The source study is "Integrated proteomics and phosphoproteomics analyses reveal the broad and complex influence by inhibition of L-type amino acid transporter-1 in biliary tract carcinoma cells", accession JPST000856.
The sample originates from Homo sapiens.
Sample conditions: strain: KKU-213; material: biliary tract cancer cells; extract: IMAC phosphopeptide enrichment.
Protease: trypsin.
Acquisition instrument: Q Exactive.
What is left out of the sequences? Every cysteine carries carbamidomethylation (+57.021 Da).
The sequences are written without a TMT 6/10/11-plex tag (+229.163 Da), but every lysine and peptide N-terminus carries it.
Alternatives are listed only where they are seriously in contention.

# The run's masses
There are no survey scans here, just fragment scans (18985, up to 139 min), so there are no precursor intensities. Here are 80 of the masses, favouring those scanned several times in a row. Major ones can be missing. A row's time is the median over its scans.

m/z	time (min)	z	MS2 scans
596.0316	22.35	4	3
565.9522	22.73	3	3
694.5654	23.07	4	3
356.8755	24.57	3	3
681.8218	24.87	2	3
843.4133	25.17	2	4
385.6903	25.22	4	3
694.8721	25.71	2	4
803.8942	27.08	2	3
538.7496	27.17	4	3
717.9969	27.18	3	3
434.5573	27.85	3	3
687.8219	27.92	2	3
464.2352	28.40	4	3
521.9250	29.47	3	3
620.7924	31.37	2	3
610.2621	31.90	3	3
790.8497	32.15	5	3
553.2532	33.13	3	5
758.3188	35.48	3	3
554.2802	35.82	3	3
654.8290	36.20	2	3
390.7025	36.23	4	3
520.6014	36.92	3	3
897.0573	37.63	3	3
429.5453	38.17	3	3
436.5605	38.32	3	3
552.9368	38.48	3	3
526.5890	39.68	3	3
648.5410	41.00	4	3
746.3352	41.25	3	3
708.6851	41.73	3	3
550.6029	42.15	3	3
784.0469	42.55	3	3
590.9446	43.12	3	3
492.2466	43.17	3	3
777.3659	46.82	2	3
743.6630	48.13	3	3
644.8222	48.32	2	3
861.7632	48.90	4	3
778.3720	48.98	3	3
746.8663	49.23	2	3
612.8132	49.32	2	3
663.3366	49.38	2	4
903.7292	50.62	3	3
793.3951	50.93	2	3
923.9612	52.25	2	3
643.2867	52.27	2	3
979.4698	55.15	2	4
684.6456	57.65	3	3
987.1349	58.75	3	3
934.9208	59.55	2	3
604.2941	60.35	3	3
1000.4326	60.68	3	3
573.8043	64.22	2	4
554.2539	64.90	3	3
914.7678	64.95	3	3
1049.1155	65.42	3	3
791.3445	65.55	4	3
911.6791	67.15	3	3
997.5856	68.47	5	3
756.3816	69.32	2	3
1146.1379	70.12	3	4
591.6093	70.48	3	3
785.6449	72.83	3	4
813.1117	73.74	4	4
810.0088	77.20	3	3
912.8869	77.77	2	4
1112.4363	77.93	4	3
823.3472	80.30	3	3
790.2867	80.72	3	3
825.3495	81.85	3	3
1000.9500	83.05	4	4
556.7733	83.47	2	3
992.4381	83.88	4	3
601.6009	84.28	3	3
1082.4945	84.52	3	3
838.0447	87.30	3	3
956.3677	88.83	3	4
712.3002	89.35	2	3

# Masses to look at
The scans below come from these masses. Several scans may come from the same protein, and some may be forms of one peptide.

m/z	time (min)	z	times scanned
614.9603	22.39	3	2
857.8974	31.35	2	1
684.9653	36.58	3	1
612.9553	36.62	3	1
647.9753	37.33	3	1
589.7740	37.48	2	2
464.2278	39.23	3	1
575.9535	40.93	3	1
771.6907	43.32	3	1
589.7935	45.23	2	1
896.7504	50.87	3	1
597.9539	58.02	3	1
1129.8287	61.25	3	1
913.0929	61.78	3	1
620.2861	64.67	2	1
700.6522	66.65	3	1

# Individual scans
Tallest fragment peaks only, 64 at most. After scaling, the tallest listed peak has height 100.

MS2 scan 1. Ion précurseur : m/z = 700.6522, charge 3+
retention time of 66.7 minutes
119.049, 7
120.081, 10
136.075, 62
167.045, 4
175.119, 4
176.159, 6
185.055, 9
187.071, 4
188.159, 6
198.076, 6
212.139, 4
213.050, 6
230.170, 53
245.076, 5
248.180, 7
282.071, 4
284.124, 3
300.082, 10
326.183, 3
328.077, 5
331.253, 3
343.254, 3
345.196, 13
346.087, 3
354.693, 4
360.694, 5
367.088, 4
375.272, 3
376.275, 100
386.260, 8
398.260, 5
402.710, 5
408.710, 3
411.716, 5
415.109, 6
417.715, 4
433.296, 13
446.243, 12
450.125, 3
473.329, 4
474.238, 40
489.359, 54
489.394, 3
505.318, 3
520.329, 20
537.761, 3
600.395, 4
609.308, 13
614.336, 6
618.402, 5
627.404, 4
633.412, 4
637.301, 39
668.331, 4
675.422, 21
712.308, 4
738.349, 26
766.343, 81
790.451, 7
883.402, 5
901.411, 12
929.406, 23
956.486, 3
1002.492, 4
Ranking:
#1 DEYEYVS[Phospho]DDGELK	high
From: Lysine-specific demethylase PHF2 (PHF2, O75151)
Fragment annotation: 136.075: imm(Y); 187.071: int(GE); 230.170: cleaved tag; 345.196: b1+; 376.275: y1+; 446.243: a2+; 474.238: b2+; 489.359: y2+; 600.395: y3-H2O+; 609.308: a3+; 618.402: y3+; 637.301: b3+; 675.422: y4+; 738.349: a4+; 766.343: b4+; 790.451: y5+; 901.411: a5+; 929.406: b5+

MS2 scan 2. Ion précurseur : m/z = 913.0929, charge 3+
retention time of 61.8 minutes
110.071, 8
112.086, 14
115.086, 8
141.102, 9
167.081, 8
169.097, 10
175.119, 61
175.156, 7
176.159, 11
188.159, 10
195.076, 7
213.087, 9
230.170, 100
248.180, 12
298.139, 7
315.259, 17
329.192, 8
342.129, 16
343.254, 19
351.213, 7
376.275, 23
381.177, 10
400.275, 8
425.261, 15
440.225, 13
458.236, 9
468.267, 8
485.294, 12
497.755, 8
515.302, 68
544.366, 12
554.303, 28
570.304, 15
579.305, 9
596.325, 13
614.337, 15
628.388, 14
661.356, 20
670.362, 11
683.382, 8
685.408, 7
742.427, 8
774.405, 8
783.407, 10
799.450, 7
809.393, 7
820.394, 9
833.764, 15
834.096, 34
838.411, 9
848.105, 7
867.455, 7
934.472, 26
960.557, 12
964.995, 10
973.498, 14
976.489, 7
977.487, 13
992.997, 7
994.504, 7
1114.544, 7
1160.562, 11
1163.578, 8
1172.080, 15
Ranking:
#1 LGDLGGGS[Phospho]RDLS[Phospho]PEPAPDEGPRR	high
From: Bromo adjacent homology domain-containing 1 protein (BAHD1, Q8TBE0)
Fragment annotation: 112.086: imm(R-NH3); 175.119: y1+; 230.170: cleaved tag; 298.139: int(EPA); 315.259: a1+; 342.129: int(PDE); 343.254: b1+; 381.177: int(PAPD); 400.275: b2+; 440.225: y8-H2O++; 468.267: y4-NH3+; 485.294: y4+; 497.755: y9++; 515.302: b3+; 570.304: b10-H3PO4++; 596.325: y5-H2O+; 614.337: y5+; 628.388: b4+; 685.408: b5+; 742.427: b6+; 799.450: b7+; 809.393: y7-NH3+; 976.489: y9-H2O+; 977.487: y9-NH3+; 994.504: y9+

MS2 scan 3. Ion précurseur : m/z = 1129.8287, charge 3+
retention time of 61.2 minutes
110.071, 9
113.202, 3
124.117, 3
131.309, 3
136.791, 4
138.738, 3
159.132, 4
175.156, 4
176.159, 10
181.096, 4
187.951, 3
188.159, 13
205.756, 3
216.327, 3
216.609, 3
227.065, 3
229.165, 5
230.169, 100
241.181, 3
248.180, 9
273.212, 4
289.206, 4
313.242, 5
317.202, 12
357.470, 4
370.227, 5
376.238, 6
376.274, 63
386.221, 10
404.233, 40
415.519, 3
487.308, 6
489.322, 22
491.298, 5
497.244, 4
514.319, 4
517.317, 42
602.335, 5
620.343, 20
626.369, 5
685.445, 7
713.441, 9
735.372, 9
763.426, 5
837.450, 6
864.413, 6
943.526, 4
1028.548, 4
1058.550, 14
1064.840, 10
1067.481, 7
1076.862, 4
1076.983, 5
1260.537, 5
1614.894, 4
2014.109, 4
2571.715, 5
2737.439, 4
Ranking:
#1 SSLPVTEDEKEEES[Phospho]S[Phospho]EEEDEDK	high
From: AT-rich interactive domain-containing protein 4A (ARID4A, P29374)
Fragment annotation: 230.169: cleaved tag; 289.206: a1+; 317.202: b1+; 376.238: a2+; 376.274: y1+; 386.221: b2-H2O+; 404.233: b2+; 487.308: int(EK); 489.322: a3+; 491.298: y2+; 517.317: b3+; 602.335: y3-H2O+; 620.343: y3+; 685.445: a5+; 713.441: b5+; 735.372: y4+; 837.450: b11++; 864.413: y5+; 943.526: b7+; 1058.550: b8+

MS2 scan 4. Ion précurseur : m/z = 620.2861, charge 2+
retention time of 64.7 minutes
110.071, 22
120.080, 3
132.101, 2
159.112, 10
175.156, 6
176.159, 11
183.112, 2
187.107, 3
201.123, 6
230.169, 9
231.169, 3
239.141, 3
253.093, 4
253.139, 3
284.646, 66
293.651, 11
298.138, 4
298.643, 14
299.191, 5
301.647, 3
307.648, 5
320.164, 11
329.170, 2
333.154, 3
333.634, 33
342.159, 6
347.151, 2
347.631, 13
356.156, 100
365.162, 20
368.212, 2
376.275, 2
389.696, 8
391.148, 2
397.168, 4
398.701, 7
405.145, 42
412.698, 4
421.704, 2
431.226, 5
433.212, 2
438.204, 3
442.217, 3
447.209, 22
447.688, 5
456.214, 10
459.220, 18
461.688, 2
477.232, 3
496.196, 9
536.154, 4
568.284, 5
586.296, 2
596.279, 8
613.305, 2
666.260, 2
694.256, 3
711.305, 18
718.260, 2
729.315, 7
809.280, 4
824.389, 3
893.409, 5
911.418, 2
Ranking:
#1 S[Phospho]CHDLSVL	high
From: GTP-binding protein REM 2 (REM2, Q8IYK8) (or a close relative)
Fragment annotation: 110.071: imm(H); 132.101: y1+; 159.112: int(SV-CO); 183.112: int(LS-H2O); 187.107: int(SV); 201.123: int(LS); 230.169: cleaved tag; 231.169: y2+; 253.093: int(HD); 356.156: b4-H3PO4++; 397.168: b1+; 405.145: b4++; 412.698: b5-H3PO4++; 456.214: b6-H3PO4++; 459.220: b2-H3PO4+; 461.688: b5++; 496.196: b6-H2O++; 596.279: b3-H3PO4+; 666.260: a3+; 694.256: b3+; 711.305: b4-H3PO4+; 809.280: b4+; 824.389: b5-H3PO4+; 911.418: b6-H3PO4+

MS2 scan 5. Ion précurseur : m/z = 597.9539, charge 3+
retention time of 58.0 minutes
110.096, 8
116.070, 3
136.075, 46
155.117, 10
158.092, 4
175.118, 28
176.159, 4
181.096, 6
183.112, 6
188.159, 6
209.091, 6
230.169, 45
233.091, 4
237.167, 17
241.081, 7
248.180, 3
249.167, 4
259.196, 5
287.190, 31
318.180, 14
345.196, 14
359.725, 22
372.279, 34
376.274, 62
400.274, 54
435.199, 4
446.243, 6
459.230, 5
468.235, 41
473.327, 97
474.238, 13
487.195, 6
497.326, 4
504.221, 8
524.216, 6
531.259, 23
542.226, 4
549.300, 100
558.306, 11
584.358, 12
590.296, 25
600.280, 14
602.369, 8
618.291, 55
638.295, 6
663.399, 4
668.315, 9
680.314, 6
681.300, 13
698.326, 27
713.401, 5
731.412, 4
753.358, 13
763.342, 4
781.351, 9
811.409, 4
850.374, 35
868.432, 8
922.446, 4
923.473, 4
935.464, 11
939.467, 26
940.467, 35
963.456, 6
Ranking:
#1 DEGSYS[Phospho]LEEPK	high
From: Syndecan-1 (SDC1, P18827)
Fragment annotation: 136.075: imm(Y); 230.169: cleaved tag; 237.167: y2++; 345.196: b1+; 376.274: y1+; 446.243: a2+; 473.327: y2+; 474.238: b2+; 531.259: b3+; 584.358: y3-H2O+; 590.296: a4+; 600.280: b4-H2O+; 602.369: y3+; 618.291: b4+; 713.401: y4-H2O+; 731.412: y4+; 753.358: a5+; 763.342: b5-H2O+; 781.351: b5+; 850.374: b6-H3PO4+; 963.456: b7-H3PO4+

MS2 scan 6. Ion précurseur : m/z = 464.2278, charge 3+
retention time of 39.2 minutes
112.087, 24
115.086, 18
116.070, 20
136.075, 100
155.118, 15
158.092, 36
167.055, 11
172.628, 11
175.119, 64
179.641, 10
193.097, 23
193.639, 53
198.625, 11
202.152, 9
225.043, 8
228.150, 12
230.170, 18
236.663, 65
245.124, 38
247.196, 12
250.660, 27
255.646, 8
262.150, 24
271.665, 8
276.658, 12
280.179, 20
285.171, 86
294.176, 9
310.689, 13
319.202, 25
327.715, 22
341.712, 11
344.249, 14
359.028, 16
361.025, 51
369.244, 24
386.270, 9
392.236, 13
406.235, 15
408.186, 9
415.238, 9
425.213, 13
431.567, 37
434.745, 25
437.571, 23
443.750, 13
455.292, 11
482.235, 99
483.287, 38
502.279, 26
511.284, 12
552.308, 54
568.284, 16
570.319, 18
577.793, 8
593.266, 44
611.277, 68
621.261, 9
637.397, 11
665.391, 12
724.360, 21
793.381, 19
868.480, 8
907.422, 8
Ranking:
#1 RNS[Phospho]LEGYSR	high
From: Putative RNA-binding protein 15B (RBM15B, Q8NDT2)
Fragment annotation: 112.087: imm(R-NH3); 136.075: imm(Y); 158.092: y1-NH3+; 175.119: y1+; 193.639: b1++; 230.170: cleaved tag; 245.124: y2-NH3+; 250.660: b2++; 262.150: y2+; 285.171: b3-H3PO4++; 341.712: b4-H3PO4++; 386.270: b1+; 406.235: b5-H3PO4++; 408.186: y3-NH3+; 425.213: y3+; 431.567: parent-H3PO4+++; 434.745: b6-H3PO4++; 482.235: y4+; 483.287: b2-NH3+; 593.266: y5-H2O+; 611.277: y5+; 724.360: y6+; 793.381: y7-H3PO4+; 868.480: b6-H3PO4+; 907.422: y8-H3PO4+

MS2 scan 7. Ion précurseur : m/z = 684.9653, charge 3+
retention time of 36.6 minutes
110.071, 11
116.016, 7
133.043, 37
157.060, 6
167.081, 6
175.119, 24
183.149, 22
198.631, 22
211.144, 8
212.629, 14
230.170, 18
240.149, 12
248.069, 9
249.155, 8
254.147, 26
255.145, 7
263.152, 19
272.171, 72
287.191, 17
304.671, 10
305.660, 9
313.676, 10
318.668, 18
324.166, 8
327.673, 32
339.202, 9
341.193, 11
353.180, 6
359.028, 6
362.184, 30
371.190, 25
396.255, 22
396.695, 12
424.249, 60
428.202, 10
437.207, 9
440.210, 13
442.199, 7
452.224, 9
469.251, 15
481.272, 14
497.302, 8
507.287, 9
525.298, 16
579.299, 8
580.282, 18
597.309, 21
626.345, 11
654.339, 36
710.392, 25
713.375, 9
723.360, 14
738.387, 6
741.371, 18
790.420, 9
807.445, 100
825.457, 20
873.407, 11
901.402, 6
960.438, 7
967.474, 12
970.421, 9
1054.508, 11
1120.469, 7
Ranking:
#1 GHTESCSCPLQQS[Phospho]PR	high
From: cGMP-specific 3',5'-cyclic phosphodiesterase (PDE5A, O76074)
Fragment annotation: 110.071: imm(H); 133.043: imm(C(cam)); 175.119: y1+; 183.149: int(PL-CO); 211.144: int(PL); 212.629: b2++; 230.170: cleaved tag; 248.069: int(SC); 254.147: b3-H2O++; 255.145: y2-NH3+; 263.152: b3++; 272.171: y2+; 287.191: b1+; 318.668: b4-H2O++; 327.673: b4++; 339.202: int(PLQ); 341.193: y3-H3PO4+; 362.184: b5-H2O++; 371.190: b5++; 396.255: a2+; 424.249: b2+; 442.199: b6-H2O++; 469.251: y4-H3PO4+; 497.302: a3+; 507.287: b3-H2O+; 525.298: b3+; 597.309: y5-H3PO4+; 626.345: a4+; 654.339: b4+; 710.392: y6-H3PO4+; 713.375: a5+; 723.360: b5-H2O+; 741.371: b5+; 807.445: y7-H3PO4+; 873.407: a6+; 901.402: b6+; 967.474: y8-H3PO4+; 970.421: b7-H2O+; 1054.508: y9-H3PO4+

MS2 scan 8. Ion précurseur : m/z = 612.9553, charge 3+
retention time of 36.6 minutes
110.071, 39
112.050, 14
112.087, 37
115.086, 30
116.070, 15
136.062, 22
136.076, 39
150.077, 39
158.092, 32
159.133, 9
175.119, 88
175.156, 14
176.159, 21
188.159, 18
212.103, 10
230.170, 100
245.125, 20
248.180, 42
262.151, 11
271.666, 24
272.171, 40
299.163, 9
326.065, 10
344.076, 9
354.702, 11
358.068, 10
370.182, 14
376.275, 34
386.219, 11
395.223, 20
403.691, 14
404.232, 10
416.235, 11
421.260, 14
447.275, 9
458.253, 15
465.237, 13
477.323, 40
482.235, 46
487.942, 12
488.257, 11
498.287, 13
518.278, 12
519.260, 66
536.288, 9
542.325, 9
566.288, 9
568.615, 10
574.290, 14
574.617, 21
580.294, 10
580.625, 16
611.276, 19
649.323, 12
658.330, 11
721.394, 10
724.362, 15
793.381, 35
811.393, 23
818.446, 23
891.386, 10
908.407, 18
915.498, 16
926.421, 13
Compared with scan 6, this peptide measures about 446.18 Da heavier. Shared peaks include scan 6's y1+, y2+, y4+, y5+ and y6+.
Ranking:
#1 SSDRRN[Deamidated]S[Phospho]LEGYSR	low
#2 SSDRRNS[Phospho]LEGYSR picked at isotope +1	low
Either deamidation, or the instrument picked a heavier isotope.
From: Putative RNA-binding protein 15B (RBM15B, Q8NDT2)
Fragment annotation, taking the likeliest candidate: 112.087: imm(R-NH3); 136.076: imm(Y); 158.092: y1-NH3+; 175.119: y1+; 230.170: cleaved tag; 245.125: y2-NH3+; 262.151: y2+; 386.219: b2-H2O+; 404.232: b2+; 416.235: b5++; 465.237: b6-NH3++; 482.235: y4+; 519.260: b3+; 580.294: parent-H3PO4+++; 580.625: parent-H3PO4+++ iso1; 611.276: y5+; 658.330: b4-NH3+; 724.362: y6+; 793.381: y7-H3PO4+; 908.407: y8-H3PO4+

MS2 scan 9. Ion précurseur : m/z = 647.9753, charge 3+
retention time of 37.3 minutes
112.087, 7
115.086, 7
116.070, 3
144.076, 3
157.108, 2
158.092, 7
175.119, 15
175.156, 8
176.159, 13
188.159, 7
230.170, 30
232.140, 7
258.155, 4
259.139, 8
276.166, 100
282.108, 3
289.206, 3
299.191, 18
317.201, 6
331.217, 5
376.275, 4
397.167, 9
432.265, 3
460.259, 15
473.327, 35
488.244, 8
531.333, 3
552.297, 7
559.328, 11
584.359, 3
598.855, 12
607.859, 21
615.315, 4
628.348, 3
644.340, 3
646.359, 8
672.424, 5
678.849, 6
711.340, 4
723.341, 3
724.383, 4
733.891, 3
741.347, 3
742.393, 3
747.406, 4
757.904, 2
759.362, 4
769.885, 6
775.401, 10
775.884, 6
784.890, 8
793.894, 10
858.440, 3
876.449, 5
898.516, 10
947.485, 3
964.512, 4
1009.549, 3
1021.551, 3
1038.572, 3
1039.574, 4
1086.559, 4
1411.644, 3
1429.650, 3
Ranking:
#1 TEVSETARPSS[Phospho]PDTR	fairly high
From: Zinc finger BED domain-containing protein 4 (ZBED4, O75132)
Fragment annotation: 112.087: imm(R-NH3); 157.108: y1-H2O+; 158.092: y1-NH3+; 175.119: y1+; 230.170: cleaved tag; 258.155: y2-H2O+; 259.139: y2-NH3+; 276.166: y2+; 331.217: b1+; 432.265: a2+; 460.259: b2+; 488.244: y4+; 531.333: a3+; 552.297: b8++; 559.328: b3+; 615.315: parent-H3PO4+++; 628.348: b4-H2O+; 644.340: b10++; 646.359: b4+; 678.849: b11-H3PO4++; 741.347: y7-H3PO4+; 747.406: a5+; 775.401: b5+; 784.890: b13-H3PO4++; 858.440: b6-H2O+; 876.449: b6+; 947.485: b7+; 1086.559: b8-NH3+

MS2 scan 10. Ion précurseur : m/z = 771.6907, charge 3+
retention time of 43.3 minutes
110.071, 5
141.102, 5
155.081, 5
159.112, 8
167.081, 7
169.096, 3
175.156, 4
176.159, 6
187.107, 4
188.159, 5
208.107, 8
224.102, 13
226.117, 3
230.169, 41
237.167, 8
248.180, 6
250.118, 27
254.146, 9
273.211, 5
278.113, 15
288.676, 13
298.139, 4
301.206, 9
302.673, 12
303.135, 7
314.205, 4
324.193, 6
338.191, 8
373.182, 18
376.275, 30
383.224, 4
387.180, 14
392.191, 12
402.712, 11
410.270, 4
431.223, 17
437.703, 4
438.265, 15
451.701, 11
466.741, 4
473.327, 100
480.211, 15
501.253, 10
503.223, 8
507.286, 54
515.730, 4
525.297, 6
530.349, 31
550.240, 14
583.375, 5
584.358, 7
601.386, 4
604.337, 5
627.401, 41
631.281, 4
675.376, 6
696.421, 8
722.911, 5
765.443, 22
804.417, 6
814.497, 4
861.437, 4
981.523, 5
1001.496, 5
Ranking:
#1 AHS[Phospho]PAEGASVESSS[Phospho]PGPK	low
#2 AHS[Phospho]PAEGAS[Phospho]VESSSPGPK	very low
#3 AHS[Phospho]PAEGASVES[Phospho]SSPGPK	very low
#4 AHS[Phospho]PAEGASVESS[Phospho]SPGPK	very low
The doubt is over which residue is modified.
From: Folliculin (FLCN, Q8NFG4)
Fragment annotation, taking the likeliest candidate: 110.071: imm(H); 141.102: int(PA-CO); 155.081: int(PG); 159.112: int(SV-CO); 169.096: int(PA); 187.107: int(SV); 230.169: cleaved tag; 237.167: y2++; 254.146: b3-H3PO4++; 273.211: a1+; 298.139: int(PAE); 301.206: b1+; 302.673: b4-H3PO4++; 303.135: b3++; 314.205: y4++; 338.191: b5-H3PO4++; 376.275: y1+; 387.180: b5++; 402.712: b6-H3PO4++; 410.270: a2+; 431.223: b7-H3PO4++; 438.265: b2+; 451.701: b6++; 466.741: b8-H3PO4++; 473.327: y2+; 480.211: b7++; 507.286: b3-H3PO4+; 515.730: b8++; 530.349: y3+; 550.240: b9-H2O++; 604.337: b4-H3PO4+; 627.401: y4+; 675.376: b5-H3PO4+; 696.421: y5-H3PO4+; 804.417: b6-H3PO4+; 861.437: b7-H3PO4+

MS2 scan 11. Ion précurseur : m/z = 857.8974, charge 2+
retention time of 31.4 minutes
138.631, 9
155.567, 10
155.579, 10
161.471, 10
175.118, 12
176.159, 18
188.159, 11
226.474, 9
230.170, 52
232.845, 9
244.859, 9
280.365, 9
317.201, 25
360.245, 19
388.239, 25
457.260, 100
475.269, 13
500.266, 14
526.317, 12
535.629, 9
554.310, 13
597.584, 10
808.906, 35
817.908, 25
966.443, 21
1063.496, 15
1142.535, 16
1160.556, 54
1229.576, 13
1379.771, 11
Ranking:
#1 SAS[Phospho]PPPATSSSSSSR	fairly high
From: Splicing factor, arginine/serine-rich 19 (SCAF1, Q9H7N4)
Fragment annotation: 175.118: y1+; 230.170: cleaved tag; 317.201: b1+; 360.245: a2+; 388.239: b2+; 457.260: b3-H3PO4+; 554.310: b4-H3PO4+; 808.906: parent-H3PO4++; 966.443: y10+; 1063.496: y11+; 1142.535: y12-H2O+; 1160.556: y12+; 1229.576: y13-H3PO4+

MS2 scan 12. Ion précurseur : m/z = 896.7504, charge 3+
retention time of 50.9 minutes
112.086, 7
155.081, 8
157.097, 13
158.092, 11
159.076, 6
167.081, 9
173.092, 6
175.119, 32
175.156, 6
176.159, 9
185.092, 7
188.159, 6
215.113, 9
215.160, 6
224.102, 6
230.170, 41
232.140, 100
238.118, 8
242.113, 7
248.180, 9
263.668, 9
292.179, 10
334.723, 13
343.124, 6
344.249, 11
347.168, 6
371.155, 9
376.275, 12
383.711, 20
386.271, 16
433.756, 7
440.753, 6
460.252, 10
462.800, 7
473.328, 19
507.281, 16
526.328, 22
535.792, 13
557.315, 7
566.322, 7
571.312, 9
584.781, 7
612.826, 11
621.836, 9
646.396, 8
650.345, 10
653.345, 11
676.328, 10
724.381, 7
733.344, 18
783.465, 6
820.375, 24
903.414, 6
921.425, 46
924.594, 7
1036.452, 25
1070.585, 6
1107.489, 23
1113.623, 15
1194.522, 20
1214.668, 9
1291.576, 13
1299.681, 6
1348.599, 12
Ranking:
#1 RAS[Phospho]GLSTEGATGPSADTSGSELDGR	fairly high
From: Neuroepithelial cell-transforming gene 1 protein (NET1, Q7Z628)
Fragment annotation: 112.086: imm(R-NH3); 155.081: int(GP); 157.097: int(PS-CO); 158.092: y1-NH3+; 159.076: int(TG); 167.081: int(PS-H2O); 173.092: int(AT); 175.119: y1+; 185.092: int(PS); 215.113: y2-NH3+; 224.102: int(GPS-H2O); 230.170: cleaved tag; 232.140: y2+; 242.113: int(GPS); 263.668: b3-H3PO4++; 292.179: b4-H3PO4++; 347.168: y3+; 371.155: int(PSAD); 386.271: b1+; 460.252: y4+; 507.281: b8-H3PO4++; 526.328: b3-H3PO4+; 535.792: b9-H3PO4++; 571.312: b10-H3PO4++; 584.781: b9++; 621.836: b11-H3PO4++; 650.345: b12-H3PO4++; 676.328: y6+; 733.344: y7+; 783.465: b6-H3PO4+; 820.375: y8+; 903.414: y9-H2O+; 921.425: y9+; 1036.452: y10+; 1070.585: b9-H3PO4+; 1107.489: y11+; 1194.522: y12+; 1291.576: y13+; 1299.681: b12-H3PO4+; 1348.599: y14+

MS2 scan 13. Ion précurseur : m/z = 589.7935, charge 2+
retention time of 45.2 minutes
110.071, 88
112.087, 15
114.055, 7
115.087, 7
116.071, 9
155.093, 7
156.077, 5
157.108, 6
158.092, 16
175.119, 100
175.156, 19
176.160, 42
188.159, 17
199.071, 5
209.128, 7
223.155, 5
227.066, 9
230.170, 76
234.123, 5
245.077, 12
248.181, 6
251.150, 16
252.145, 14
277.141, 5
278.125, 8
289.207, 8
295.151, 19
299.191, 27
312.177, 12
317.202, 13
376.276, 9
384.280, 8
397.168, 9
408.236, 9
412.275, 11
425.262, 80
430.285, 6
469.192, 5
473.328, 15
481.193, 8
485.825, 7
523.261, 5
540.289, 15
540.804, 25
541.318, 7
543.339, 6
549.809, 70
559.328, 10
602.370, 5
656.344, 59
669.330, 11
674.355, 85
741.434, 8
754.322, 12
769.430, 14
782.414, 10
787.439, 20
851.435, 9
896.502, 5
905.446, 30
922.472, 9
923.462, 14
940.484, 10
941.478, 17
Ranking:
#1 S[Phospho]IEDLHR	low
#2 S[Phospho]LEDIHR	low
The I/L forms fit the peaks equally well.
From: Formin-like protein 2 (FMNL2, Q96PY5) (or a close relative)
Fragment annotation, taking the likeliest candidate: 110.071: imm(H); 112.087: imm(R-NH3); 157.108: y1-H2O+; 158.092: y1-NH3+; 175.119: y1+; 223.155: int(LH-CO); 227.066: int(ED-H2O); 230.170: cleaved tag; 245.077: int(ED); 251.150: int(LH); 295.151: y2-NH3+; 312.177: y2+; 397.168: b1+; 408.236: y3-NH3+; 412.275: b2-H3PO4+; 425.262: y3+; 523.261: y4-NH3+; 540.289: y4+; 540.804: parent-H3PO4++; 541.318: b3-H3PO4+; 656.344: b4-H3PO4+; 669.330: y5+; 754.322: b4+; 769.430: b5-H3PO4+; 782.414: y6+

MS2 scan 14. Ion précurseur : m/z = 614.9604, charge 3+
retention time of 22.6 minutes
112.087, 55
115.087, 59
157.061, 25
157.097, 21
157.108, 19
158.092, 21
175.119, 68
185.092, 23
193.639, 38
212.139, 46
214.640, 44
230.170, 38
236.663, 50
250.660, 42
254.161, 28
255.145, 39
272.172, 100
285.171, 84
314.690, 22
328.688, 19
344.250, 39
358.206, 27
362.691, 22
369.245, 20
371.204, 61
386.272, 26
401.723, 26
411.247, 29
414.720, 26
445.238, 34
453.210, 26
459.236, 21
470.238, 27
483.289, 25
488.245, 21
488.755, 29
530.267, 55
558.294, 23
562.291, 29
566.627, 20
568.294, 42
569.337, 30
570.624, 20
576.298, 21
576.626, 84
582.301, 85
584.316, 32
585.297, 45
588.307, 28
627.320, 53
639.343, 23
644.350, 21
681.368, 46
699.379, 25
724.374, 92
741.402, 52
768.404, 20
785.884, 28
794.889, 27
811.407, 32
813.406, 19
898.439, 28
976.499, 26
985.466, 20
Ranking:
#1 RNS[Phospho]SSSSSPSERPR	fairly high
#2 RNSS[Phospho]SSSSPSERPR	very low
The doubt is over which residue is modified.
From: Echinoderm microtubule-associated protein-like 3 (EML3, Q32P44)
Fragment annotation, taking the likeliest candidate: 112.087: imm(R-NH3); 157.097: int(SP-CO); 157.108: y1-H2O+; 158.092: y1-NH3+; 175.119: y1+; 185.092: int(SP); 193.639: b1++; 214.640: y3++; 230.170: cleaved tag; 250.660: b2++; 254.161: y2-H2O+; 255.145: y2-NH3+; 272.172: y2+; 285.171: b3-H3PO4++; 328.688: b4-H3PO4++; 362.691: y6-NH3++; 371.204: y6++; 386.272: b1+; 411.247: y3-NH3+; 414.720: y7++; 459.236: b7-H3PO4++; 470.238: int(PSER); 483.289: b2-NH3+; 569.337: b3-H3PO4+; 582.301: parent-H3PO4+++; 627.320: y5-NH3+; 644.350: y5+; 724.374: y6-NH3+; 741.402: y6+; 785.884: b13-H3PO4++; 811.407: y7-NH3+; 898.439: y8-NH3+; 985.466: y9-NH3+

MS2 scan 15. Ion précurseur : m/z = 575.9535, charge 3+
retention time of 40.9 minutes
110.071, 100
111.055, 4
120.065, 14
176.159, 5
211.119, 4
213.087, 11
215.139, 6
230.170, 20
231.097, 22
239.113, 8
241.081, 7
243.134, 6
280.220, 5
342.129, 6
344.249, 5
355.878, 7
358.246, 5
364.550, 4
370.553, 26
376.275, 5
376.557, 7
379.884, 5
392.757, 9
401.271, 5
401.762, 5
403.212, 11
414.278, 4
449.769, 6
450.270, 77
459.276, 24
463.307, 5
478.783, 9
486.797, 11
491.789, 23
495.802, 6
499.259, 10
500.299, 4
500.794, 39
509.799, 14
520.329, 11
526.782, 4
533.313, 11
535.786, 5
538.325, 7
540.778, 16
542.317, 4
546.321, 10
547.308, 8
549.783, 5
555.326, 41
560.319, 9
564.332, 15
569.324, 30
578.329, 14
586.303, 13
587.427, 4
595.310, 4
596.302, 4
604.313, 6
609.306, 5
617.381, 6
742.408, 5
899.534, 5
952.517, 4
Ranking:
#1 KQS[Phospho]DTHLEET	fairly high
#2 KQSDT[Phospho]HLEET	very low
The doubt is over which residue is modified.
From: Programmed cell death 1 ligand 1 (CD274, Q9NZQ7)
Fragment annotation, taking the likeliest candidate: 110.071: imm(H); 120.065: y1+; 211.119: int(TH-CO); 215.139: int(LE-CO); 230.170: cleaved tag; 231.097: y2-H2O+; 239.113: int(TH); 243.134: int(LE); 358.246: b2++; 392.757: b3-H3PO4++; 450.270: b4-H3PO4++; 499.259: b4++; 500.794: b5-H3PO4++; 540.778: b5-H2O++; 549.783: b5++; 569.324: b6-H3PO4++; 587.427: b1+; 609.306: b6-H2O++; 899.534: b4-H3PO4+

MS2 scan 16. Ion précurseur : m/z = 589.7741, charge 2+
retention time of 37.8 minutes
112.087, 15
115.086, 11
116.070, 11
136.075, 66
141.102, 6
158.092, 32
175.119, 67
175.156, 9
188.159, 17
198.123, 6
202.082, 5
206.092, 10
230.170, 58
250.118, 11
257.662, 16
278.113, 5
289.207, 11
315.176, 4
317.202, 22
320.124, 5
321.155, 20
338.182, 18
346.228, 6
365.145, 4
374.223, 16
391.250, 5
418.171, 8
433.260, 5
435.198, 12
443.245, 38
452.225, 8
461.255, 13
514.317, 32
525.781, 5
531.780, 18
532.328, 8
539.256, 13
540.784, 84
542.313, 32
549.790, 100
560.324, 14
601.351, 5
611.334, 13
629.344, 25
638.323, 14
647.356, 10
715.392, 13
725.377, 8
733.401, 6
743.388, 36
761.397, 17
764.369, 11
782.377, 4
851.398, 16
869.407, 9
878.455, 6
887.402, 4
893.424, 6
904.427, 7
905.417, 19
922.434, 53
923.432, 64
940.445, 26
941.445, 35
Ranking:
#1 SGS[Phospho]VSNYR	fairly high
#2 SGSVS[Phospho]NYR	very low
The doubt is over which residue is modified.
From: 5'-AMP-activated protein kinase catalytic subunit alpha-1 (PRKAA1, Q13131)
Fragment annotation, taking the likeliest candidate: 112.087: imm(R-NH3); 136.075: imm(Y); 158.092: y1-NH3+; 175.119: y1+; 202.082: int(SN); 230.170: cleaved tag; 250.118: int(NY-CO); 278.113: int(NY); 289.207: a1+; 317.202: b1+; 321.155: y2-NH3+; 338.182: y2+; 346.228: a2+; 365.145: int(SNY); 374.223: b2+; 435.198: y3-NH3+; 443.245: b3-H3PO4+; 452.225: y3+; 539.256: y4+; 540.784: parent-H3PO4++; 542.313: b4-H3PO4+; 629.344: b5-H3PO4+; 638.323: y5+; 743.388: b6-H3PO4+; 764.369: y7-H3PO4+

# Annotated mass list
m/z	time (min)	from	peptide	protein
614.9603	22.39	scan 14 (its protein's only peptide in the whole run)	RNS[Phospho]SSSSSPSERPR (site uncertain)	EML3 (rests on one peptide)
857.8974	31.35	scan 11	SAS[Phospho]PPPATSSSSSSR	SCAF1
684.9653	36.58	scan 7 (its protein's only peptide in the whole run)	GHTESCSCPLQQS[Phospho]PR	PDE5A (rests on one peptide)
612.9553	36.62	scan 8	SSDRRN[Deamidated]S[Phospho]LEGYSR (uncertain)	RBM15B
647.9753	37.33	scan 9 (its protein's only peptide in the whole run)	TEVSETARPSS[Phospho]PDTR	ZBED4 (rests on one peptide)
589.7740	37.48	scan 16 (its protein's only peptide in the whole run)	SGS[Phospho]VSNYR (site uncertain)	PRKAA1 (rests on one peptide)
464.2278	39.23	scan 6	RNS[Phospho]LEGYSR	RBM15B
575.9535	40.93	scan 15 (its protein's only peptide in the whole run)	KQS[Phospho]DTHLEET (site uncertain)	CD274 (rests on one peptide)
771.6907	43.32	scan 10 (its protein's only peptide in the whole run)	AHS[Phospho]PAEGASVESSS[Phospho]PGPK (site uncertain)	FLCN (rests on one peptide)
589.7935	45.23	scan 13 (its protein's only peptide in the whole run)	S[Phospho]IEDLHR (I or L uncertain)	FMNL2 (or a close relative) (rests on one peptide)
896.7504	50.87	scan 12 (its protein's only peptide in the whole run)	RAS[Phospho]GLSTEGATGPSADTSGSELDGR	NET1 (rests on one peptide)
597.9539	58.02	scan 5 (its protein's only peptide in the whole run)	DEGSYS[Phospho]LEEPK	SDC1 (rests on one peptide)
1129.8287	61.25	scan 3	SSLPVTEDEKEEES[Phospho]S[Phospho]EEEDEDK	ARID4A
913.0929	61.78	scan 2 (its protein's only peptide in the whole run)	LGDLGGGS[Phospho]RDLS[Phospho]PEPAPDEGPRR	BAHD1 (rests on one peptide)
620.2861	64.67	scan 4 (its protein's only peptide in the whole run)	S[Phospho]CHDLSVL	REM2 (or a close relative) (rests on one peptide)
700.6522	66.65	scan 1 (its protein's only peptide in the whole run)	DEYEYVS[Phospho]DDGELK	PHF2 (rests on one peptide)

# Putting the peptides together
- Scans 6 and 8: 2 peptides of Putative RNA-binding protein 15B (RBM15B, Q8NDT2). These scans cover residues 556-568 of its 890 residues.